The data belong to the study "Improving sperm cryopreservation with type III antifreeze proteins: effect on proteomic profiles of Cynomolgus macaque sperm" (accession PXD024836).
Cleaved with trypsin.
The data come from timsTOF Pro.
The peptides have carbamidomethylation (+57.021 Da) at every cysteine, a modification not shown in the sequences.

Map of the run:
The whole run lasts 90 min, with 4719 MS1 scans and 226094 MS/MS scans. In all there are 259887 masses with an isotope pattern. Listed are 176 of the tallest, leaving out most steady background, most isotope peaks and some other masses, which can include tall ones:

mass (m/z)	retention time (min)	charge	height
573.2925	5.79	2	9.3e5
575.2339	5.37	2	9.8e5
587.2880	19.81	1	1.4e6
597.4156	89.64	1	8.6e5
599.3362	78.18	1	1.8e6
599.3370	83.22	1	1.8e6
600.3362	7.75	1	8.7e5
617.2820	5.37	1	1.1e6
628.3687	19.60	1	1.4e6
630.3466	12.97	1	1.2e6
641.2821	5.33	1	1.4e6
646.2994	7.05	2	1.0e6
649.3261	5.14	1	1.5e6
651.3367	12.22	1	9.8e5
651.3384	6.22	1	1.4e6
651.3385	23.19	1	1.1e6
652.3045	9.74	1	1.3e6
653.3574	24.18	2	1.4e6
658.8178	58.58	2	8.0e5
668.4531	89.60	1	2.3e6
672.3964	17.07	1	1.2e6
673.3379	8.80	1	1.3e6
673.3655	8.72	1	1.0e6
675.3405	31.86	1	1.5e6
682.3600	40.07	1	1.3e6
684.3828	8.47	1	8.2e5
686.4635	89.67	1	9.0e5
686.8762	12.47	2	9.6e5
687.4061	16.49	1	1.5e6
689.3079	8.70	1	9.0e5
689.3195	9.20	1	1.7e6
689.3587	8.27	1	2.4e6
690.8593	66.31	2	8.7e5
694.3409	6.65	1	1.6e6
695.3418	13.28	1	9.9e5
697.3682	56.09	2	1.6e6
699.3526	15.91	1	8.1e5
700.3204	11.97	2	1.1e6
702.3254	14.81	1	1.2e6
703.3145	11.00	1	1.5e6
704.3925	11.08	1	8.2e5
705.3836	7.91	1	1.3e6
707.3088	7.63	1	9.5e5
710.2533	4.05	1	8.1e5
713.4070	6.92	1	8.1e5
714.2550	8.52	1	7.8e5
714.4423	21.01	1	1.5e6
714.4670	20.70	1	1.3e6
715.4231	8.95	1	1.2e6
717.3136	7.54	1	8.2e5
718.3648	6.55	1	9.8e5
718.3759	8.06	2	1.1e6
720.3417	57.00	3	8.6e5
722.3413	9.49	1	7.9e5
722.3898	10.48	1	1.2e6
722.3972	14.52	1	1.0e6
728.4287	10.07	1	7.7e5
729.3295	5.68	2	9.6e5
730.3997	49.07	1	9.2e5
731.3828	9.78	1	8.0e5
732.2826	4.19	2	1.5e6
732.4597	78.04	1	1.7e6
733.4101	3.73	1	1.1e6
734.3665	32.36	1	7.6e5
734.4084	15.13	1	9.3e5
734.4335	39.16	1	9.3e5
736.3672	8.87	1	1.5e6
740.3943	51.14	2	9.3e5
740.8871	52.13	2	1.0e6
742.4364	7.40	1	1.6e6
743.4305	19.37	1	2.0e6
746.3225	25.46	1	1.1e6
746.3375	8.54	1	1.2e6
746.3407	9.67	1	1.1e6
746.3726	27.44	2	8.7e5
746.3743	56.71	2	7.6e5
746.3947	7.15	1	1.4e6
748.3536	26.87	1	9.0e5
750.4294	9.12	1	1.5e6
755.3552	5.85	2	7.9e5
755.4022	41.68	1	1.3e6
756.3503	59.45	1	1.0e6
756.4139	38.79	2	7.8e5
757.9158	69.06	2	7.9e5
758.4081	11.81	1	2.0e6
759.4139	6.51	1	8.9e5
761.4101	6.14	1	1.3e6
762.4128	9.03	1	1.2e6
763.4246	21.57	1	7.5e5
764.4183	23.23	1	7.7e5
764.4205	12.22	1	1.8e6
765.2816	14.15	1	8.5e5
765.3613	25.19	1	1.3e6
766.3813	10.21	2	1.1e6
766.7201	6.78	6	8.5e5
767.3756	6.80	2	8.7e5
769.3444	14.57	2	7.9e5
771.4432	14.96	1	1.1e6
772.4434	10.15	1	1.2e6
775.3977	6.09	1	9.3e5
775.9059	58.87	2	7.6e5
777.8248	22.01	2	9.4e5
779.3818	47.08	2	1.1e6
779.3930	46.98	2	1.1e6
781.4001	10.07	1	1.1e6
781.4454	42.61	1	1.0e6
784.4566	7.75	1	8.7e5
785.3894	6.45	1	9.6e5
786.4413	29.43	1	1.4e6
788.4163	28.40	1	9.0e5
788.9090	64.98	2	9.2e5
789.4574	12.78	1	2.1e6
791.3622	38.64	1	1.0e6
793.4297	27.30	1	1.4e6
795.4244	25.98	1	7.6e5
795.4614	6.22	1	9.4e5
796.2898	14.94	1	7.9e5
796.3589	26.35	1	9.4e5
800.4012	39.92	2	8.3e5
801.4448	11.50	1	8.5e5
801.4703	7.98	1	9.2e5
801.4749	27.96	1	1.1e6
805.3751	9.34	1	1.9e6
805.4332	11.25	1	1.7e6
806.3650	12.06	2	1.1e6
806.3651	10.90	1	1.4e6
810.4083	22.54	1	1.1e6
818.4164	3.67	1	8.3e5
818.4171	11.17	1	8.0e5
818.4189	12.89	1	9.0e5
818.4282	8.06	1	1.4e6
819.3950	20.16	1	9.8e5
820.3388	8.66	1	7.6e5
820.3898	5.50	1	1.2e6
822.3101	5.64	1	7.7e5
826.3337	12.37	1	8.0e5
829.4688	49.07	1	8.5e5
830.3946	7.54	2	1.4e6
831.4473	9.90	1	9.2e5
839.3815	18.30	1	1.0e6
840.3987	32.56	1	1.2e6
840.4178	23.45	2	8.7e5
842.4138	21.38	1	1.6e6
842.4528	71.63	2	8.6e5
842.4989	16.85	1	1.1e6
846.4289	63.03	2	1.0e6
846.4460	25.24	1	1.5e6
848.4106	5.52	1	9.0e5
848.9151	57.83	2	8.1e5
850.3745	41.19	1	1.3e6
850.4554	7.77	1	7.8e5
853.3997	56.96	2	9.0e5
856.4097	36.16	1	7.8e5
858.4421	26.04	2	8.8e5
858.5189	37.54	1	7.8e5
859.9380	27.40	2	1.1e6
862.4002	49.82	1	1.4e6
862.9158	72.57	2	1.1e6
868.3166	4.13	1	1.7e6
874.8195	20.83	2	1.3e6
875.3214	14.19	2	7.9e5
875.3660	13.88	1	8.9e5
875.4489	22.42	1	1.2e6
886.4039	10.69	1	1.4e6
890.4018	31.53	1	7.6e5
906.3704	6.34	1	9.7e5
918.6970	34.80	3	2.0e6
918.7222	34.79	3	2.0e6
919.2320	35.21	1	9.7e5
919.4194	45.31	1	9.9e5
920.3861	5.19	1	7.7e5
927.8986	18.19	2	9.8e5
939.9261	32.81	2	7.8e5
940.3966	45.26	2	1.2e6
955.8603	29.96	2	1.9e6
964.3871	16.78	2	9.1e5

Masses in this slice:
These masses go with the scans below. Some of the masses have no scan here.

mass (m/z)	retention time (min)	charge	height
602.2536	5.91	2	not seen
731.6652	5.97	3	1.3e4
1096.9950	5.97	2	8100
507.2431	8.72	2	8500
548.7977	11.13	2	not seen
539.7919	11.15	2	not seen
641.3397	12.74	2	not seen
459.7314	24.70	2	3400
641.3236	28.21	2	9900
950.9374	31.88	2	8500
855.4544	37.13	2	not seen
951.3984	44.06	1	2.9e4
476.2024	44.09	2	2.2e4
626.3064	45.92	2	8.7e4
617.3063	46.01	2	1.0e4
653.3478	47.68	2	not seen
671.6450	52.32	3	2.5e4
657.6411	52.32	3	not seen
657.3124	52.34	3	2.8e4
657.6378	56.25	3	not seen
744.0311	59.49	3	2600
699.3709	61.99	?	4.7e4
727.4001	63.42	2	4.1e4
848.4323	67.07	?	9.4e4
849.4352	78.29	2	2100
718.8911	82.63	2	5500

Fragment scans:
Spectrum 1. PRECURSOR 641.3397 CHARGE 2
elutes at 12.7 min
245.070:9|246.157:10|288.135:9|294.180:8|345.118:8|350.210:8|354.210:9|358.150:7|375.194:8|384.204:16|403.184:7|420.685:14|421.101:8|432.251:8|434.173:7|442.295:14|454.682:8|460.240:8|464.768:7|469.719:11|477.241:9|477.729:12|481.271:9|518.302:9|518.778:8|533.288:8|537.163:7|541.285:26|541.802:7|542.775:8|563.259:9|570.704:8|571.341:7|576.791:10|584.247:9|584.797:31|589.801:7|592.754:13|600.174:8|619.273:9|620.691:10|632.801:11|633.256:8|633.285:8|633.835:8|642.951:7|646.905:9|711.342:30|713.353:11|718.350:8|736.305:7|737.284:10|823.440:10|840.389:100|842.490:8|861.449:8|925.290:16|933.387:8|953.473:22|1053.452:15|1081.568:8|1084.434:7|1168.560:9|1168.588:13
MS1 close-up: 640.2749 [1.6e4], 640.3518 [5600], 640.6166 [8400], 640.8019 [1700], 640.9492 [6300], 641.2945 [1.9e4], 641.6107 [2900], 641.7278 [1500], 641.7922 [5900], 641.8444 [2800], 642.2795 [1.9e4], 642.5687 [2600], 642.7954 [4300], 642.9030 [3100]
Best hit: ISKIENHEGVR (almost certain)
Assigned peaks: 460.240 y4, 711.342 y6 +NH, 840.389 y7 +E, 953.473 y8 +I, 477.241 y8^2, 1081.568 y9 +K, 541.285 y9^2, 1168.588 y10 +S, 584.797 y10^2, 442.295 b4, 571.341 b5 +E

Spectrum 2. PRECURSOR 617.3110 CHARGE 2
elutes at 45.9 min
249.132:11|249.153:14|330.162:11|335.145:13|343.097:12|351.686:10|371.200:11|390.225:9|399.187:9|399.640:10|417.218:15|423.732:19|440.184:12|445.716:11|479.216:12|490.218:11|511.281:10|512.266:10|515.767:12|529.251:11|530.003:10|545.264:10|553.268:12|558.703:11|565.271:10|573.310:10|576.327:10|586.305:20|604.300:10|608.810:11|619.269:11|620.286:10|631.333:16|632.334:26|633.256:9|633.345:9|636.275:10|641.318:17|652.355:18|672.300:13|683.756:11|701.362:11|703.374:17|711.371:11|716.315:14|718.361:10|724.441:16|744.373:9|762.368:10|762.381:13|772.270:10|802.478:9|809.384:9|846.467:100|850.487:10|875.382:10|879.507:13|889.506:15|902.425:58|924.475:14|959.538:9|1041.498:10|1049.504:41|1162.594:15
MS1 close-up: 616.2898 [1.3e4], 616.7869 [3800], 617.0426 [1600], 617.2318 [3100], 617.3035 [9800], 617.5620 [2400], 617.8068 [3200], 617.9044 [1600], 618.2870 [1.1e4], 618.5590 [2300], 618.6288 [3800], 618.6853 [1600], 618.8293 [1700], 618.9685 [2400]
Best hit: ALFGT[-18.0106]MVEEVR (highly likely)
Assigned peaks: 631.333 y5, 762.381 y6 +M, 902.425 y8 +GT[-18.0106], 1049.504 y9 +F, 1162.594 y10 +L, 744.373 y6-H2O, 1041.498 b10-H2O, 608.810 parent-NH3^2

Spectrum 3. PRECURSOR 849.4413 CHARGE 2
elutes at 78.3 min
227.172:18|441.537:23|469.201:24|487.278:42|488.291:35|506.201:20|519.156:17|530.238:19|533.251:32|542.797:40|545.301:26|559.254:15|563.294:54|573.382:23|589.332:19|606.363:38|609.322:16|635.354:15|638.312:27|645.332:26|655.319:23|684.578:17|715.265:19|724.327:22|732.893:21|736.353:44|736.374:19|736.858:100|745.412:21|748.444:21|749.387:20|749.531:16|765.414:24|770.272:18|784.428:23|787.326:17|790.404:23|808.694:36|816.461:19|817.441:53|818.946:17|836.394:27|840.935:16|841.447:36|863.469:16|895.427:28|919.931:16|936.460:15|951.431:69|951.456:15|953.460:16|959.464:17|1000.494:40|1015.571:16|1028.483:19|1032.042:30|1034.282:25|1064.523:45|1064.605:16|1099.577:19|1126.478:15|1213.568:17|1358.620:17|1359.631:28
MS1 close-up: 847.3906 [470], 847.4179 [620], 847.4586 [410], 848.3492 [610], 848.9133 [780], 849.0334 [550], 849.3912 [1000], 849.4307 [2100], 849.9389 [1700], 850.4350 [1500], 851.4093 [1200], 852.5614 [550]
Best hit: ILLM[+15.9949]FLDICSELSK (highly likely)
Assigned peaks: 563.294 y5, 836.394 y7 +IC, 951.456 y8 +D, 1064.523 y9 +L, 1358.620 y11 +M[+15.9949]F, 736.353 y12^2 +L, 227.172 b2 +IL, 545.301 y5-H2O, 817.441 parent-CH4SO^2, 840.935 parent-NH3^2, 1359.631 y11 M+1

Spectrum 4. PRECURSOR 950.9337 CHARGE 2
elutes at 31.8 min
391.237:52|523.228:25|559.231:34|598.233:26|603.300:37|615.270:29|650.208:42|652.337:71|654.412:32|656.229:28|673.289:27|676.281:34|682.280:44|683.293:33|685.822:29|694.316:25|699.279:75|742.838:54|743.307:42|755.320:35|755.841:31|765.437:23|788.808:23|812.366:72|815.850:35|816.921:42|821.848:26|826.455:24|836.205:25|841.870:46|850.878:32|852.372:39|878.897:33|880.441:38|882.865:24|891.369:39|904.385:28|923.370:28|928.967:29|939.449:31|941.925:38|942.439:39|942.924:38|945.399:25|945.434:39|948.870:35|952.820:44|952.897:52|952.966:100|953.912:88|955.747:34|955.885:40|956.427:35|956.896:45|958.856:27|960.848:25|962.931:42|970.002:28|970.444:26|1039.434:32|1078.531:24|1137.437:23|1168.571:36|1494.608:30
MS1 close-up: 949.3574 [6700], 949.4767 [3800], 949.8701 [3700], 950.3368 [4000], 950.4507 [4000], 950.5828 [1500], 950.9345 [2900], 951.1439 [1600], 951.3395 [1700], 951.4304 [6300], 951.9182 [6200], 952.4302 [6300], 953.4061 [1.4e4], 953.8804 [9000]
Best hit: LSSEGGSHEHDINFLMK (almost certain)
Assigned peaks: 391.237 y3 +LMK, 652.337 y5 +NF, 765.437 y6 +I, 880.441 y7 +D, 685.822 y11^2, 742.838 y13^2 +GG, 850.878 y15^2 +SE, 755.320 b8, 682.280 b13^2, 755.841 b14^2 +F, 812.366 b15^2 +L, 841.870 y15-H2O^2, 673.289 b13-H2O^2, 941.925 parent-H2O^2, 942.439 parent-NH3^2

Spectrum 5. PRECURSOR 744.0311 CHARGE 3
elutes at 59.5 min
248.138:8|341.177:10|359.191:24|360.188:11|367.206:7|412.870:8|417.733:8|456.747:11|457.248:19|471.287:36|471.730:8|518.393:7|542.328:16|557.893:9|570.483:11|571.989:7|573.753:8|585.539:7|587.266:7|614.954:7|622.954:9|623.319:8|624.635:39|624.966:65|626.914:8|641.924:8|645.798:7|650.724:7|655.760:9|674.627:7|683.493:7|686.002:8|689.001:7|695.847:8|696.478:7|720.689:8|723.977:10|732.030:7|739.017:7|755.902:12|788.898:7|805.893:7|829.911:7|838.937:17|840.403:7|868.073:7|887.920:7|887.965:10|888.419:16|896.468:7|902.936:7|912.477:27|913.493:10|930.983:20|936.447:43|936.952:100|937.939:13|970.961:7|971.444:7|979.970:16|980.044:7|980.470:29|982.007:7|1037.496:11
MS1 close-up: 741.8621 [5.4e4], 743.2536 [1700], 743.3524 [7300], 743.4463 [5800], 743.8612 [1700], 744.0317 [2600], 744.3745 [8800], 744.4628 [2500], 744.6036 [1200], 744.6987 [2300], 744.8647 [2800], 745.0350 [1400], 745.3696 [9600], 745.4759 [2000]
Best hit: ASLSPPS[+79.9663]PPKEFPSWAPLNK (highly likely)
Assigned peaks: 471.287 y4, 542.328 y5 +A, 912.477 y8 +PSW, 456.747 y8^2, 755.902 y13^2, 887.920 y15^2 +PS[+79.9663], 936.447 y16^2 +P, 979.970 y17^2 +S, 359.191 b4, 838.937 y15-H3PO4^2, 930.983 y17-H3PO4^2, 970.961 y17-H2O^2, 971.444 y17-NH3^2, 341.177 b4-H2O, 980.470 y17^2 M+1

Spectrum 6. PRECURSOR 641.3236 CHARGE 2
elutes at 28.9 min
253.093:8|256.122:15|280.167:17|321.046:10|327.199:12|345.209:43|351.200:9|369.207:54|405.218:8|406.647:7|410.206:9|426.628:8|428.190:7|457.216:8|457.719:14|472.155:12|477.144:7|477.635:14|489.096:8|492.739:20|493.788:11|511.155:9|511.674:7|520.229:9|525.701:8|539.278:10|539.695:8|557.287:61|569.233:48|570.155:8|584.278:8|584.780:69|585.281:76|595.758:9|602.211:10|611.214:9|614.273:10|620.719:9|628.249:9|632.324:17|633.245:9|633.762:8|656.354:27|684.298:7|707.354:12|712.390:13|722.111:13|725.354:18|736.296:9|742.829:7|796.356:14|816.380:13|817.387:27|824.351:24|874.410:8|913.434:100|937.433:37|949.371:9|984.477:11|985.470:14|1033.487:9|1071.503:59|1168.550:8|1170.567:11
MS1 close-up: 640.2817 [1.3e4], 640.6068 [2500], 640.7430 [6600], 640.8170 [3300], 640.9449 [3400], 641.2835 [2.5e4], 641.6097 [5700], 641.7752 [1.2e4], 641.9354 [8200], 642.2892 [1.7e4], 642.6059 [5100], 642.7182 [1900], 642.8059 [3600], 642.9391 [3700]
Best hit: LPSAPCVPDPTK (almost certain)
Assigned peaks: 345.209 y3 +PTK, 557.287 y5 +PD, 656.354 y6 +V, 816.380 y7 +C, 913.434 y8 +P, 457.216 y8^2, 984.477 y9 +A, 492.739 y9^2, 1071.503 y10 +S, 1168.550 y11 +P, 584.780 y11^2, 369.207 b4, 725.354 b7 +PCV, 937.433 b9 +PD, 327.199 y3-H2O, 539.278 y5-H2O, 351.200 b4-H2O, 707.354 b7-H2O, 632.324 parent-H2O^2, 428.190 int(APCV), 569.233 int(PCVPD), 585.281 y11^2 M+1

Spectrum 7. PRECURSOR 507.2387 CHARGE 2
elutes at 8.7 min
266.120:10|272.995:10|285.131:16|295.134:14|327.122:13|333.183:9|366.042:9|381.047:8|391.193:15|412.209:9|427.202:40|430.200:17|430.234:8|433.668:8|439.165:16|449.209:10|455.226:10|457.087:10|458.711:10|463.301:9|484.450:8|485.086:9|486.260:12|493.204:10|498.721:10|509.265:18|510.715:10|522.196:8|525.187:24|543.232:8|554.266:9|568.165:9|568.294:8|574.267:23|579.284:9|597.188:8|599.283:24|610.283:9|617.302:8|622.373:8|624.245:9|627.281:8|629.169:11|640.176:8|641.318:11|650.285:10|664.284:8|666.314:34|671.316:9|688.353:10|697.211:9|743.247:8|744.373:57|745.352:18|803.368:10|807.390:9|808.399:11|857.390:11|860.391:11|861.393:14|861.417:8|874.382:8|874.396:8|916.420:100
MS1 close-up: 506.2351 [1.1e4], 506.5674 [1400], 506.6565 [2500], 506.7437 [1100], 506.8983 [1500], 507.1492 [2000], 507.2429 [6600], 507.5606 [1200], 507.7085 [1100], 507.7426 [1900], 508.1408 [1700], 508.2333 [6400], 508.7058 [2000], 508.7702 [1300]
Best hit: PGDGLFHDR (almost certain)
Assigned peaks: 427.202 y3 +HDR, 574.267 y4 +F, 744.373 y6 +GL, 430.200 y7^2 +D, 916.420 y8 +G, 458.711 y8^2, 327.122 b4, 498.721 parent-NH3^2

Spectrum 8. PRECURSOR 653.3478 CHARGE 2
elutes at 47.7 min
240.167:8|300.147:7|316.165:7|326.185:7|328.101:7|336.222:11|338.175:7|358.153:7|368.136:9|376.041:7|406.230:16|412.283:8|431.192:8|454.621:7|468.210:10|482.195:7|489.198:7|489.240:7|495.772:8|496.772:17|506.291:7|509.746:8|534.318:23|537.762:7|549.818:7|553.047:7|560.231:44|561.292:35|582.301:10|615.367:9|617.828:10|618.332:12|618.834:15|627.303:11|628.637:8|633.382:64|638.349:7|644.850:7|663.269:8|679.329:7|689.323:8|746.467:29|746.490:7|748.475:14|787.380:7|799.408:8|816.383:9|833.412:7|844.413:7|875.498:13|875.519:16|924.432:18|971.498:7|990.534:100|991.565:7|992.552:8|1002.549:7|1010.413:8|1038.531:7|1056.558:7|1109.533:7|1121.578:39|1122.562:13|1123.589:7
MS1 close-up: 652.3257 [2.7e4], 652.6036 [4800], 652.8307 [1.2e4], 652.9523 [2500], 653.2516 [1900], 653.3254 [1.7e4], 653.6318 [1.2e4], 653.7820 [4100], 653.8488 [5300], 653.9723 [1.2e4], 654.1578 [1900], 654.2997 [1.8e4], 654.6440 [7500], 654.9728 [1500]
Best hit: ALMDEIVKATSK (almost certain)
Assigned peaks: 406.230 y4, 534.318 y5 +K, 633.382 y6 +V, 746.467 y7 +I, 875.519 y8 +E, 990.534 y9 +D, 495.772 y9^2, 1121.578 y10 +M, 561.292 y10^2, 617.828 y11^2 +L, 316.165 b3 +ALM, 431.192 b4 +D, 560.231 b5 +E, 971.498 b9, 615.367 y6-H2O, 489.198 int(LMDE), 618.332 y11^2 M+1, 618.834 y11^2 M+2

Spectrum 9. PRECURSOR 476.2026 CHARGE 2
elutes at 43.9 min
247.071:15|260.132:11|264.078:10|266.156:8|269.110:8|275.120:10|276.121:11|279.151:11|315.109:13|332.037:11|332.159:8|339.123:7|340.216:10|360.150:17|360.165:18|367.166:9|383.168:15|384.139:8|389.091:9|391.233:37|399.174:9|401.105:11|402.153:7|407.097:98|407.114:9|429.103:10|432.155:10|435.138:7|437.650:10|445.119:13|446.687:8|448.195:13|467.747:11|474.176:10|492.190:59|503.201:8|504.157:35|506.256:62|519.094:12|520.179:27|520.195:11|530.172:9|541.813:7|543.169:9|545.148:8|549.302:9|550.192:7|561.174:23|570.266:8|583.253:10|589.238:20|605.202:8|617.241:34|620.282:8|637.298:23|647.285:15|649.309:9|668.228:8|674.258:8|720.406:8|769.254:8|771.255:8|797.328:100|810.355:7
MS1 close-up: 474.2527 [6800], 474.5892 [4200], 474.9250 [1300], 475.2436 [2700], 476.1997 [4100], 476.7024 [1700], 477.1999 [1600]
Best hit: GPCMDIMK (almost certain)
Assigned peaks: 391.233 y3 +IMK, 506.256 y4 +D, 637.298 y5 +M, 797.328 y6 +C, 315.109 b3 +GPC, 561.174 b5 +MD, 674.258 b6 +I, 543.169 b5-H2O, 504.157 int(PCMD)

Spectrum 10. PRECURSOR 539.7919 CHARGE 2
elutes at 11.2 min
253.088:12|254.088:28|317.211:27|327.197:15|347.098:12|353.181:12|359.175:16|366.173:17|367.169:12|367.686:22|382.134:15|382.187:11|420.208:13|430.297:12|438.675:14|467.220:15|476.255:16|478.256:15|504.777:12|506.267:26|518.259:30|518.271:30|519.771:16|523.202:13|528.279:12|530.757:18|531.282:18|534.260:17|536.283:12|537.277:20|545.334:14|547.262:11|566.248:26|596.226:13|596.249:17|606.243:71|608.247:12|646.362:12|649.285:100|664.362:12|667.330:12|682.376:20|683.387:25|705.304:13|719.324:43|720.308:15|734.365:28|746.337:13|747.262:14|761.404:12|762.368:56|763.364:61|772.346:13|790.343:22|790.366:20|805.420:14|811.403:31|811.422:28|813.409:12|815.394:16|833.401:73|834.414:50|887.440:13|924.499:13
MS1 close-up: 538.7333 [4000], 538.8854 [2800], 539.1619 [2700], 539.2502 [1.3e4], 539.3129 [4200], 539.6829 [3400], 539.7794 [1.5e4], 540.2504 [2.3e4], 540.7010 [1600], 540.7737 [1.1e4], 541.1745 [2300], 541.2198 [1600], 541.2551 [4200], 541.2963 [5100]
Best hit: AT[-18.0106]LEHDLAVK (highly likely)
Assigned peaks: 317.211 y3 +AVK, 430.297 y4 +L, 682.376 y6 +HD, 811.422 y7 +E, 924.499 y8 +L, 534.260 b5, 649.285 b6 +D, 762.368 b7 +L, 833.401 b8 +A, 664.362 y6-H2O, 815.394 b8-H2O, 506.267 a5, 531.282 parent-NH3^2, 366.173 int(HDL)

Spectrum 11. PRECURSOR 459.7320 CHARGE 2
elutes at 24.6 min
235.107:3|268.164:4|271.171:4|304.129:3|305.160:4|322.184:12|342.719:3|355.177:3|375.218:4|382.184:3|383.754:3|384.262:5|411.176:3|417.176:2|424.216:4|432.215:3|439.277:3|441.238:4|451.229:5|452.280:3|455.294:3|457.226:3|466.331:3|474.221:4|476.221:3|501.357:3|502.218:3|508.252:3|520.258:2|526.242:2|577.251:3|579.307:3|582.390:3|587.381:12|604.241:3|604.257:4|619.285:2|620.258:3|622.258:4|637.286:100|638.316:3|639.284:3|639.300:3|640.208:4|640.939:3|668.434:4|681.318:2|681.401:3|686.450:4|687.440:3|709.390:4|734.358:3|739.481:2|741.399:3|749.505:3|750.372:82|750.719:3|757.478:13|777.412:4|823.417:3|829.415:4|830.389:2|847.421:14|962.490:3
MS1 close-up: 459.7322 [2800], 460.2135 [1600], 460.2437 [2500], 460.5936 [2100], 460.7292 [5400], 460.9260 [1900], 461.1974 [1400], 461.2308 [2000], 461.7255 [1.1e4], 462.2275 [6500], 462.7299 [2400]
Best hit: APLGEEFR (almost certain)
Assigned peaks: 322.184 y2 +FR, 451.229 y3 +E, 637.286 y5 +GE, 750.372 y6 +L, 847.421 y7 +P, 424.216 y7^2, 305.160 y2-NH3, 619.285 y5-H2O, 620.258 y5-NH3, 829.415 y7-H2O, 830.389 y7-NH3, 268.164 int(PLG), 526.242 int(PLGEE)

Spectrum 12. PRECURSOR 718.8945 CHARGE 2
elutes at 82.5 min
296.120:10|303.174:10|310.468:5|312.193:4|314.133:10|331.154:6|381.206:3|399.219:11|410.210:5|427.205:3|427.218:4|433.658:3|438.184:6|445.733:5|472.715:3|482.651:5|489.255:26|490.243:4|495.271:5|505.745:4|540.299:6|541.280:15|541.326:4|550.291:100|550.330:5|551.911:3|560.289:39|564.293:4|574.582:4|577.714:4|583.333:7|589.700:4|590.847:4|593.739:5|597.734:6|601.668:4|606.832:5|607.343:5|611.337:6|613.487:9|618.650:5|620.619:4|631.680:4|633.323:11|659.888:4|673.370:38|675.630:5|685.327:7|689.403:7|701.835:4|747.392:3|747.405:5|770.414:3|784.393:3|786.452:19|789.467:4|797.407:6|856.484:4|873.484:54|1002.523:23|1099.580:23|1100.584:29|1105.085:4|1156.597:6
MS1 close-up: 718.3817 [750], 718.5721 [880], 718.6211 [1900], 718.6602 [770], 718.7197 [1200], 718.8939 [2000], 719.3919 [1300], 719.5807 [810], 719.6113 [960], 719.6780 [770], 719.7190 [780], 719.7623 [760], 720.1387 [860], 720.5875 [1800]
Best hit: [-17.0265]-QIIPESLLAWQR (almost certain)
Assigned peaks: 303.174 y2 +QR, 489.255 y3 +W, 560.289 y4 +A, 673.370 y5 +L, 786.452 y6 +L, 873.484 y7 +S, 1002.523 y8 +E, 1099.580 y9 +P, 550.291 y9^2, 606.832 y10^2 +I, 564.293 b5, 633.323 b6-H2O, 296.120 int(PES-H2O), 314.133 int(PES), 540.299 int(PESLL), 1100.584 y9 M+1

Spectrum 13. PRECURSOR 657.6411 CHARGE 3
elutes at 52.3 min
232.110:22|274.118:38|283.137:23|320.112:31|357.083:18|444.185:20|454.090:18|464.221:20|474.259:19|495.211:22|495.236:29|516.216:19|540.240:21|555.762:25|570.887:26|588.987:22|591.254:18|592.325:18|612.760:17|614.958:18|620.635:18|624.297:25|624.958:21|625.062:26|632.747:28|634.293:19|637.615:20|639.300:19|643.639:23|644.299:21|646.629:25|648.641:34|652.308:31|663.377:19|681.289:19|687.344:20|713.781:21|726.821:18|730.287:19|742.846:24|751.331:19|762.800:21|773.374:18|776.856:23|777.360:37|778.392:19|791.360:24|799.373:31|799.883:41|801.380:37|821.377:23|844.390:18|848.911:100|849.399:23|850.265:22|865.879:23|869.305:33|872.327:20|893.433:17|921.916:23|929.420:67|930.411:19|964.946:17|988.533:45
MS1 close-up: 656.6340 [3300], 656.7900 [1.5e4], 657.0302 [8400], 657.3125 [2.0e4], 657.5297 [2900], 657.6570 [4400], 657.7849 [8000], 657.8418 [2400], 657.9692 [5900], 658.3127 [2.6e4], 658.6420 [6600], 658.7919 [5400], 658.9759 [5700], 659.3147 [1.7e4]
Best hit: ICVN[+0.9840]GDDAHPLWKWMK (less likely); else ICVNGDDAHPLWKWMK isolated at M+1 (less likely)
Assigned peaks (top candidate): 464.221 y3 +WMK, 592.325 y4 +K, 778.392 y5 +W, 988.533 y7 +PL, 799.883 y13^2, 849.399 y14^2 +V, 929.420 y15^2 +C, 274.118 b2 +IC, 791.360 y13-NH3^2, 681.289 b12-H2O^2

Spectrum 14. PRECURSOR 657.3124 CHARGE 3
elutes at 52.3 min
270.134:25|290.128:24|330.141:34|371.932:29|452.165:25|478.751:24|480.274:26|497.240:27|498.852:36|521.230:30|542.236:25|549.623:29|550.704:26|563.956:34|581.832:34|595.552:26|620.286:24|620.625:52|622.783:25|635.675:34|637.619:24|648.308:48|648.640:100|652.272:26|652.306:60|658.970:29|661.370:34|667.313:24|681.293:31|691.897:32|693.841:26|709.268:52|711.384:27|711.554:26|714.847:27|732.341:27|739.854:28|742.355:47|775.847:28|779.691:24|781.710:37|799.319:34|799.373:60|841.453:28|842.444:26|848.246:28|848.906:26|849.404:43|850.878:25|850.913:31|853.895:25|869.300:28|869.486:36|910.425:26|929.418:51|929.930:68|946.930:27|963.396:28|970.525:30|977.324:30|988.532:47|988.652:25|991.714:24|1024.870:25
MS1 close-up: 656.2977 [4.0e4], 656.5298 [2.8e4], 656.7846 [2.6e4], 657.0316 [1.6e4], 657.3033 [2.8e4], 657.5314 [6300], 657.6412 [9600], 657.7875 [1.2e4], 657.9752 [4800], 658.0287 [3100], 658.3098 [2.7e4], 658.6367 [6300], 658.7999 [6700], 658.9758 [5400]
Best hit: ICVNGDDAHPLWKWMK (highly likely)
Assigned peaks: 988.532 y7, 742.355 y12^2, 799.373 y13^2 +N, 848.906 y14^2 +V, 681.293 b12-NH3^2, 849.404 y14^2 M+1

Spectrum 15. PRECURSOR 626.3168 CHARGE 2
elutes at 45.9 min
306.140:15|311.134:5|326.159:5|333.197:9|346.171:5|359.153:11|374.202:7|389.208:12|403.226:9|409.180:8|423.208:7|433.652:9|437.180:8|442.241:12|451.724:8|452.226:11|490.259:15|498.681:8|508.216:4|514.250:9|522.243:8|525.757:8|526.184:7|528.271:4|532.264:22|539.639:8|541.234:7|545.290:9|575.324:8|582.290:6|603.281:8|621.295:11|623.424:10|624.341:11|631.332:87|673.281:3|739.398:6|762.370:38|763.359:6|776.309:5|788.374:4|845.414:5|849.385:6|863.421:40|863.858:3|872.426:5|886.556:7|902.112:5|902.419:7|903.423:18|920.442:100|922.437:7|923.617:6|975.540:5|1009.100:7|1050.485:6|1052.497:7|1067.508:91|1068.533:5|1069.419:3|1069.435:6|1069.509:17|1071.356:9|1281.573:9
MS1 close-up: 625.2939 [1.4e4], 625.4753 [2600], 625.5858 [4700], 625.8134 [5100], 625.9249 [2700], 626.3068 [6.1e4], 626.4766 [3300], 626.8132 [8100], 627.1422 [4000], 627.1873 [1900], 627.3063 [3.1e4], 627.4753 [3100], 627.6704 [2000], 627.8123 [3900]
Compared with scan 2, this peptide measures about 18.01 Da heavier. Recurring here: scan 2's y5 and y6. Moved by the same mass: scan 2's y8 to 920.442, y9 to 1067.508.
Best hit: ALFGTMVEEVR (almost certain)
Assigned peaks: 403.226 y3 +EVR, 532.264 y4 +E, 631.332 y5 +V, 762.370 y6 +M, 863.421 y7 +T, 920.442 y8 +G, 1067.508 y9 +F, 389.208 b4, 490.259 b5 +T, 621.295 b6 +M, 514.250 y4-H2O, 845.414 y7-H2O, 423.208 y7-H2O^2, 902.419 y8-H2O, 903.423 y8-NH3, 451.724 y8-H2O^2, 1050.485 y9-NH3, 582.290 y10-NH3^2, 603.281 b6-H2O, 306.140 int(FGT), 437.180 int(FGTM)

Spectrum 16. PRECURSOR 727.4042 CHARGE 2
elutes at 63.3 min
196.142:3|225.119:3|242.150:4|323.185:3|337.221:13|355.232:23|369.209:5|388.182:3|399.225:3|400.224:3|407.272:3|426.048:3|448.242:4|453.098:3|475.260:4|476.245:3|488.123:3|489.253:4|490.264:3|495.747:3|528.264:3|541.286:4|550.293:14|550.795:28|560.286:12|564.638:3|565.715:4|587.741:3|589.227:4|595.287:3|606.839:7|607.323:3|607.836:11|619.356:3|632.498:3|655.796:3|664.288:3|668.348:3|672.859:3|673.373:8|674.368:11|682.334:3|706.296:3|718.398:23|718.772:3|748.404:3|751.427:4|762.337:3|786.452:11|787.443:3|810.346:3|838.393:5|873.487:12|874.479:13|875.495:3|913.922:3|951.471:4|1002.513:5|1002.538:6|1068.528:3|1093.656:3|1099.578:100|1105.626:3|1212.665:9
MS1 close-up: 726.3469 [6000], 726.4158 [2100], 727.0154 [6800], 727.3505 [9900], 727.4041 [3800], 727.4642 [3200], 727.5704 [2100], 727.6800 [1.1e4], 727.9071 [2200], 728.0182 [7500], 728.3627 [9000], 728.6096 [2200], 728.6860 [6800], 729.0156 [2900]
Compared with scan 12, the neutral mass is about 17.02 Da heavier. Shared peaks include scan 12's y4, y5, y6, y7, y8, y9, y9^2 and y10^2.
Best hit: QIIPESLLAWQR (almost certain)
Assigned peaks: 489.253 y3 +WQR, 560.286 y4 +A, 673.373 y5 +L, 786.452 y6 +L, 873.487 y7 +S, 1002.538 y8 +E, 1099.578 y9 +P, 550.293 y9^2, 1212.665 y10 +I, 606.839 y10^2, 242.150 b2 +QI, 355.232 b3 +I, 668.348 b6 +PES, 541.286 y9-H2O^2, 225.119 b2-NH3, 337.221 b3-H2O, 718.398 parent-H2O^2

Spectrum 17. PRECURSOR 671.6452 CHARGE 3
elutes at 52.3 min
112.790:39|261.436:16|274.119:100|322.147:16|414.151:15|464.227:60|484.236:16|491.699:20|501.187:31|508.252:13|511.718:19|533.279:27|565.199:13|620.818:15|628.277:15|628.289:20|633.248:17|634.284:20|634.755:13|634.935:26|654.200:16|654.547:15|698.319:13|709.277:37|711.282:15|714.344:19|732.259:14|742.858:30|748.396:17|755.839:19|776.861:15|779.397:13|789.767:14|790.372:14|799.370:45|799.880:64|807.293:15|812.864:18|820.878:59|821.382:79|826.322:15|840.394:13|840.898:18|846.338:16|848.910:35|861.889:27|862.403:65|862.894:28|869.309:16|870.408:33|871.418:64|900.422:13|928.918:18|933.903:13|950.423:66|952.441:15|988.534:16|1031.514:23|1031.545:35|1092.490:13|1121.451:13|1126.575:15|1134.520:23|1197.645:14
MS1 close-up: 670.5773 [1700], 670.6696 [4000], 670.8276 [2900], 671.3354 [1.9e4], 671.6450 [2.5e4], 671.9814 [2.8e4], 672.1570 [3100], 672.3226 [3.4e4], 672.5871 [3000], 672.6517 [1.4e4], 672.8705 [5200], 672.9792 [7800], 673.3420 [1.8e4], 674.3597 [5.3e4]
Best hit: ICVNGDDAHPLWK[+43.0058]WMK (less likely)
Assigned peaks: 464.227 y3 +WMK, 1031.545 y7, 820.878 y13^2, 870.408 y14^2 +V, 950.423 y15^2 +C, 274.119 b2 +IC, 491.699 b9^2, 933.903 b15^2, 861.889 y14-NH3^2, 821.382 y13^2 M+1

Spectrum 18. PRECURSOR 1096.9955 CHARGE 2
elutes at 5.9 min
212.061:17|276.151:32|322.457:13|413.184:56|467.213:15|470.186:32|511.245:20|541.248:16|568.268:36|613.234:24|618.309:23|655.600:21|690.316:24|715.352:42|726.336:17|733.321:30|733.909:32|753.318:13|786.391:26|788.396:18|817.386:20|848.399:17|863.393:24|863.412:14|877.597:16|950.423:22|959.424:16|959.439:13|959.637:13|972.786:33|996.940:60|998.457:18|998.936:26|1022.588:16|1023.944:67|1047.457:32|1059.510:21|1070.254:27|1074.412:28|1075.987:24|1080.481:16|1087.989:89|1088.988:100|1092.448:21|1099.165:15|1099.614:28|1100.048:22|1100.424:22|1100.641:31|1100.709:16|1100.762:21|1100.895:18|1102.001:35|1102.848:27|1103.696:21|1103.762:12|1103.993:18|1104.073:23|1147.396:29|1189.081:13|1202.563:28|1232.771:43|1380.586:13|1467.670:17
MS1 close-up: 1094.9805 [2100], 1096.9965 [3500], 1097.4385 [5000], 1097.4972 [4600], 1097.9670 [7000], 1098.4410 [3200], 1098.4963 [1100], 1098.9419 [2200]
Best hit: VTHETSAHEGQTEAPNIDEK (almost certain)
Assigned peaks: 276.151 y2 +EK, 618.309 y5 +NID, 715.352 y6 +P, 786.391 y7 +A, 1467.670 y13, 996.940 y18^2, 1047.457 y19^2 +T, 467.213 b4, 568.268 b5 +T, 726.336 b7 +SA, 863.393 b8 +H, 959.439 b18^2, 1023.944 b19^2 +E, 998.457 y9-H2O, 950.423 b18-H2O^2, 1087.989 parent-H2O^2

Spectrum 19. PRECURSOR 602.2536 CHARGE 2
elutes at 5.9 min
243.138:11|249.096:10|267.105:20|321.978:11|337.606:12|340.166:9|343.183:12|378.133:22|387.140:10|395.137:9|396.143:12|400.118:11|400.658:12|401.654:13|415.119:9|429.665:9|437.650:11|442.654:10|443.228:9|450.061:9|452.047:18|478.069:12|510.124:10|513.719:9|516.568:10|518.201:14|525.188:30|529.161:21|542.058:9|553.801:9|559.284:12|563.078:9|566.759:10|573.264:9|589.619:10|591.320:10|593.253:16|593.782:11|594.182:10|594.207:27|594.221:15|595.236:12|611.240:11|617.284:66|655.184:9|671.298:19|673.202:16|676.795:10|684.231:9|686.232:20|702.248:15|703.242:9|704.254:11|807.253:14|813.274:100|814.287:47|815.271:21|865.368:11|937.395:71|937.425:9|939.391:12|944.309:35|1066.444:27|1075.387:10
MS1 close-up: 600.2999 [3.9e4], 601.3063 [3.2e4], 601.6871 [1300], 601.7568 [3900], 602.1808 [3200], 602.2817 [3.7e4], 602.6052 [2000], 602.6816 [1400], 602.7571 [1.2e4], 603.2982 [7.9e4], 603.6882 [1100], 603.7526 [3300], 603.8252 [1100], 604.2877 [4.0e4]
Best hit: HEEECQMLK (almost certain)
Assigned peaks: 340.166 y5^2, 937.395 y7 +EE, 1066.444 y8 +E, 267.105 b2 +HE, 396.143 b3 +E, 525.188 b4 +E, 813.274 b6 +CQ, 944.309 b7 +M, 249.096 b2-H2O, 378.133 b3-H2O, 593.253 parent-H2O^2

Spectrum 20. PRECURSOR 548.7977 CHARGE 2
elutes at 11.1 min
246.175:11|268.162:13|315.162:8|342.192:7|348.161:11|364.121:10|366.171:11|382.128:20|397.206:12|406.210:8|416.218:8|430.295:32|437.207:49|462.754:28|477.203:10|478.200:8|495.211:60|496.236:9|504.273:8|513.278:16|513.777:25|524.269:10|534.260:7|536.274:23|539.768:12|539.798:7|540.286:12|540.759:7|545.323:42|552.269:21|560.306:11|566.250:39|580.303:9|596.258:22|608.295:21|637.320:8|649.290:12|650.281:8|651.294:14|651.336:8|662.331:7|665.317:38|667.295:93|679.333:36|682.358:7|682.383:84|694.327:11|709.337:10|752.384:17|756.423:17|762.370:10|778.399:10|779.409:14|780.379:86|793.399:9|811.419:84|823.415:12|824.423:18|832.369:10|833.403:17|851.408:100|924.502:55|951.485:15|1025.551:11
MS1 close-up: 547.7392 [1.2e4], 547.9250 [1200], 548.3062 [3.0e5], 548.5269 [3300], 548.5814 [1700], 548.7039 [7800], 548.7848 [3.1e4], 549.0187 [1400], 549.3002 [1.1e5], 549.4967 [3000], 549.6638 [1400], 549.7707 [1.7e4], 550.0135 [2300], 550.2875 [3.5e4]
Relative to scan 10, the neutral mass is about 18.01 Da heavier. Recurring here: that scan's y4, y6, y7 and y8. Moved by the same mass: that scan's b5 to 552.269, b6 to 667.295, b7 to 780.379, b8 to 851.408.
Best hit: ATLEHDLAVK (almost certain)
Assigned peaks: 246.175 y2 +VK, 430.295 y4 +LA, 545.323 y5 +D, 682.383 y6 +H, 811.419 y7 +E, 406.210 y7^2, 924.502 y8 +L, 462.754 y8^2, 1025.551 y9 +T, 513.278 y9^2, 552.269 b5, 667.295 b6 +D, 780.379 b7 +L, 851.408 b8 +A, 793.399 y7-H2O, 504.273 y9-H2O^2, 268.162 b3-H2O, 397.206 b4-H2O, 534.260 b5-H2O, 649.290 b6-H2O, 762.370 b7-H2O, 833.403 b8-H2O, 752.384 a7, 823.415 a8, 540.286 parent-NH3^2, 364.121 int(EHD-H2O), 366.171 int(HDL), 382.128 int(EHD), 437.207 int(HDLA), 495.211 int(LEHD)

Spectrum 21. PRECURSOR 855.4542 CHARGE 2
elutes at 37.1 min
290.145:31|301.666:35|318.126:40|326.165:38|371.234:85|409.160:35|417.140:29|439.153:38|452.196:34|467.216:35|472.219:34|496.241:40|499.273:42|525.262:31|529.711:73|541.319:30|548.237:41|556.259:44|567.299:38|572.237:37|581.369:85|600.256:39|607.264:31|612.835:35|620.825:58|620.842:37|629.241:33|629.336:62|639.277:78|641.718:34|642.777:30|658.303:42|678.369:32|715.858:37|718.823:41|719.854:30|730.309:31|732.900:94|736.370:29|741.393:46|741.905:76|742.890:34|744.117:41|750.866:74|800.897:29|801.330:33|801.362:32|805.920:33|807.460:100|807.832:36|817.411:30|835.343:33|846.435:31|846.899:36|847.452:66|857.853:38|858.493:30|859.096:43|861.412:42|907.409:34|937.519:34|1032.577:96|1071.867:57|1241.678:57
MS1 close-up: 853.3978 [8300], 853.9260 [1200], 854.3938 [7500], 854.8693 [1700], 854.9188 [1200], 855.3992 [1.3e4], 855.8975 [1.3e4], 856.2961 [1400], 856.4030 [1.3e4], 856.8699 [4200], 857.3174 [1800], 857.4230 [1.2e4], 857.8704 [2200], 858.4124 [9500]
Best hit: unassigned

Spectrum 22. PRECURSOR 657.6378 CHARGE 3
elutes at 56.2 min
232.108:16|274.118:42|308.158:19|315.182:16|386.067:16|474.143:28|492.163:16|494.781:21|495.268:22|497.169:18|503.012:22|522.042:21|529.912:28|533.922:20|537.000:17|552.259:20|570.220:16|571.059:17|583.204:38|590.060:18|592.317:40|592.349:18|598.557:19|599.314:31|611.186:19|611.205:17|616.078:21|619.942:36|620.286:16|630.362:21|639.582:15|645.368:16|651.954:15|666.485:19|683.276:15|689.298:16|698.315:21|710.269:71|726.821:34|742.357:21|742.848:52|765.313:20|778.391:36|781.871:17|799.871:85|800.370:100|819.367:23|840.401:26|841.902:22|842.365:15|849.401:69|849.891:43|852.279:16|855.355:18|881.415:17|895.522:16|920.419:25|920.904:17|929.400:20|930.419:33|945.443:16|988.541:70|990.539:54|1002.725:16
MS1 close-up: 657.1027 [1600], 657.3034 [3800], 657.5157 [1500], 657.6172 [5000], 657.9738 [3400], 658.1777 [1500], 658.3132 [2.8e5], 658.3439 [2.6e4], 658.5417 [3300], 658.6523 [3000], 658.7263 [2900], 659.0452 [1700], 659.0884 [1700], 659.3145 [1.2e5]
Against scan 14, this peptide measures about 0.98 Da heavier. The peaks in common include scan 14's y7 and y12^2. Shifted by that mass, divided by the ion's charge: scan 14's y13^2 to 799.871, y14^2 to 849.401.
Best hit: ICVN[+0.9840]GDDAHPLWKWMK (about even)
Assigned peaks: 592.317 y4, 778.391 y5 +W, 988.541 y7 +PL, 494.781 y7^2, 742.357 y12^2, 799.871 y13^2 +N[+0.9840], 849.401 y14^2 +V, 274.118 b2 +IC, 840.401 y14-H2O^2, 920.419 y15-H2O^2, 920.904 y15-NH3^2, 800.370 y13^2 M+1

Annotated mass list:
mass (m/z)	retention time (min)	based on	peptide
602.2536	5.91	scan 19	HEEECQMLK
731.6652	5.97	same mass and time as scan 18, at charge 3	VTHETSAHEGQTEAPNIDEK
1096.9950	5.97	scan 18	VTHETSAHEGQTEAPNIDEK
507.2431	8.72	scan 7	PGDGLFHDR
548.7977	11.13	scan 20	ATLEHDLAVK
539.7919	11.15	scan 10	AT[-18.0106]LEHDLAVK
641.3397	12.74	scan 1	ISKIENHEGVR
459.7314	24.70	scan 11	APLGEEFR
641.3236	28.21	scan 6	LPSAPCVPDPTK
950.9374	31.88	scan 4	LSSEGGSHEHDINFLMK
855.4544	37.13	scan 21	unknown
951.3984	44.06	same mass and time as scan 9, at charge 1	GPCMDIMK
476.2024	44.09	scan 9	GPCMDIMK
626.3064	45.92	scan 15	ALFGTMVEEVR
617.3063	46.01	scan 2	ALFGT[-18.0106]MVEEVR
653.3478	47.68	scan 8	ALMDEIVKATSK
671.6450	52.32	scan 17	ICVNGDDAHPLWK[+43.0058]WMK (only a guess)
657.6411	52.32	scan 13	ICVN[+0.9840]GDDAHPLWKWMK (only a guess)
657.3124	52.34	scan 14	ICVNGDDAHPLWKWMK
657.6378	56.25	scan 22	ICVN[+0.9840]GDDAHPLWKWMK (uncertain)
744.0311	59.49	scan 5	ASLSPPS[+79.9663]PPKEFPSWAPLNK
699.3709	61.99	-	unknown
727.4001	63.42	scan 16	QIIPESLLAWQR
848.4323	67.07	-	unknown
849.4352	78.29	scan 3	ILLM[+15.9949]FLDICSELSK
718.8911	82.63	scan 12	[-17.0265]-QIIPESLLAWQR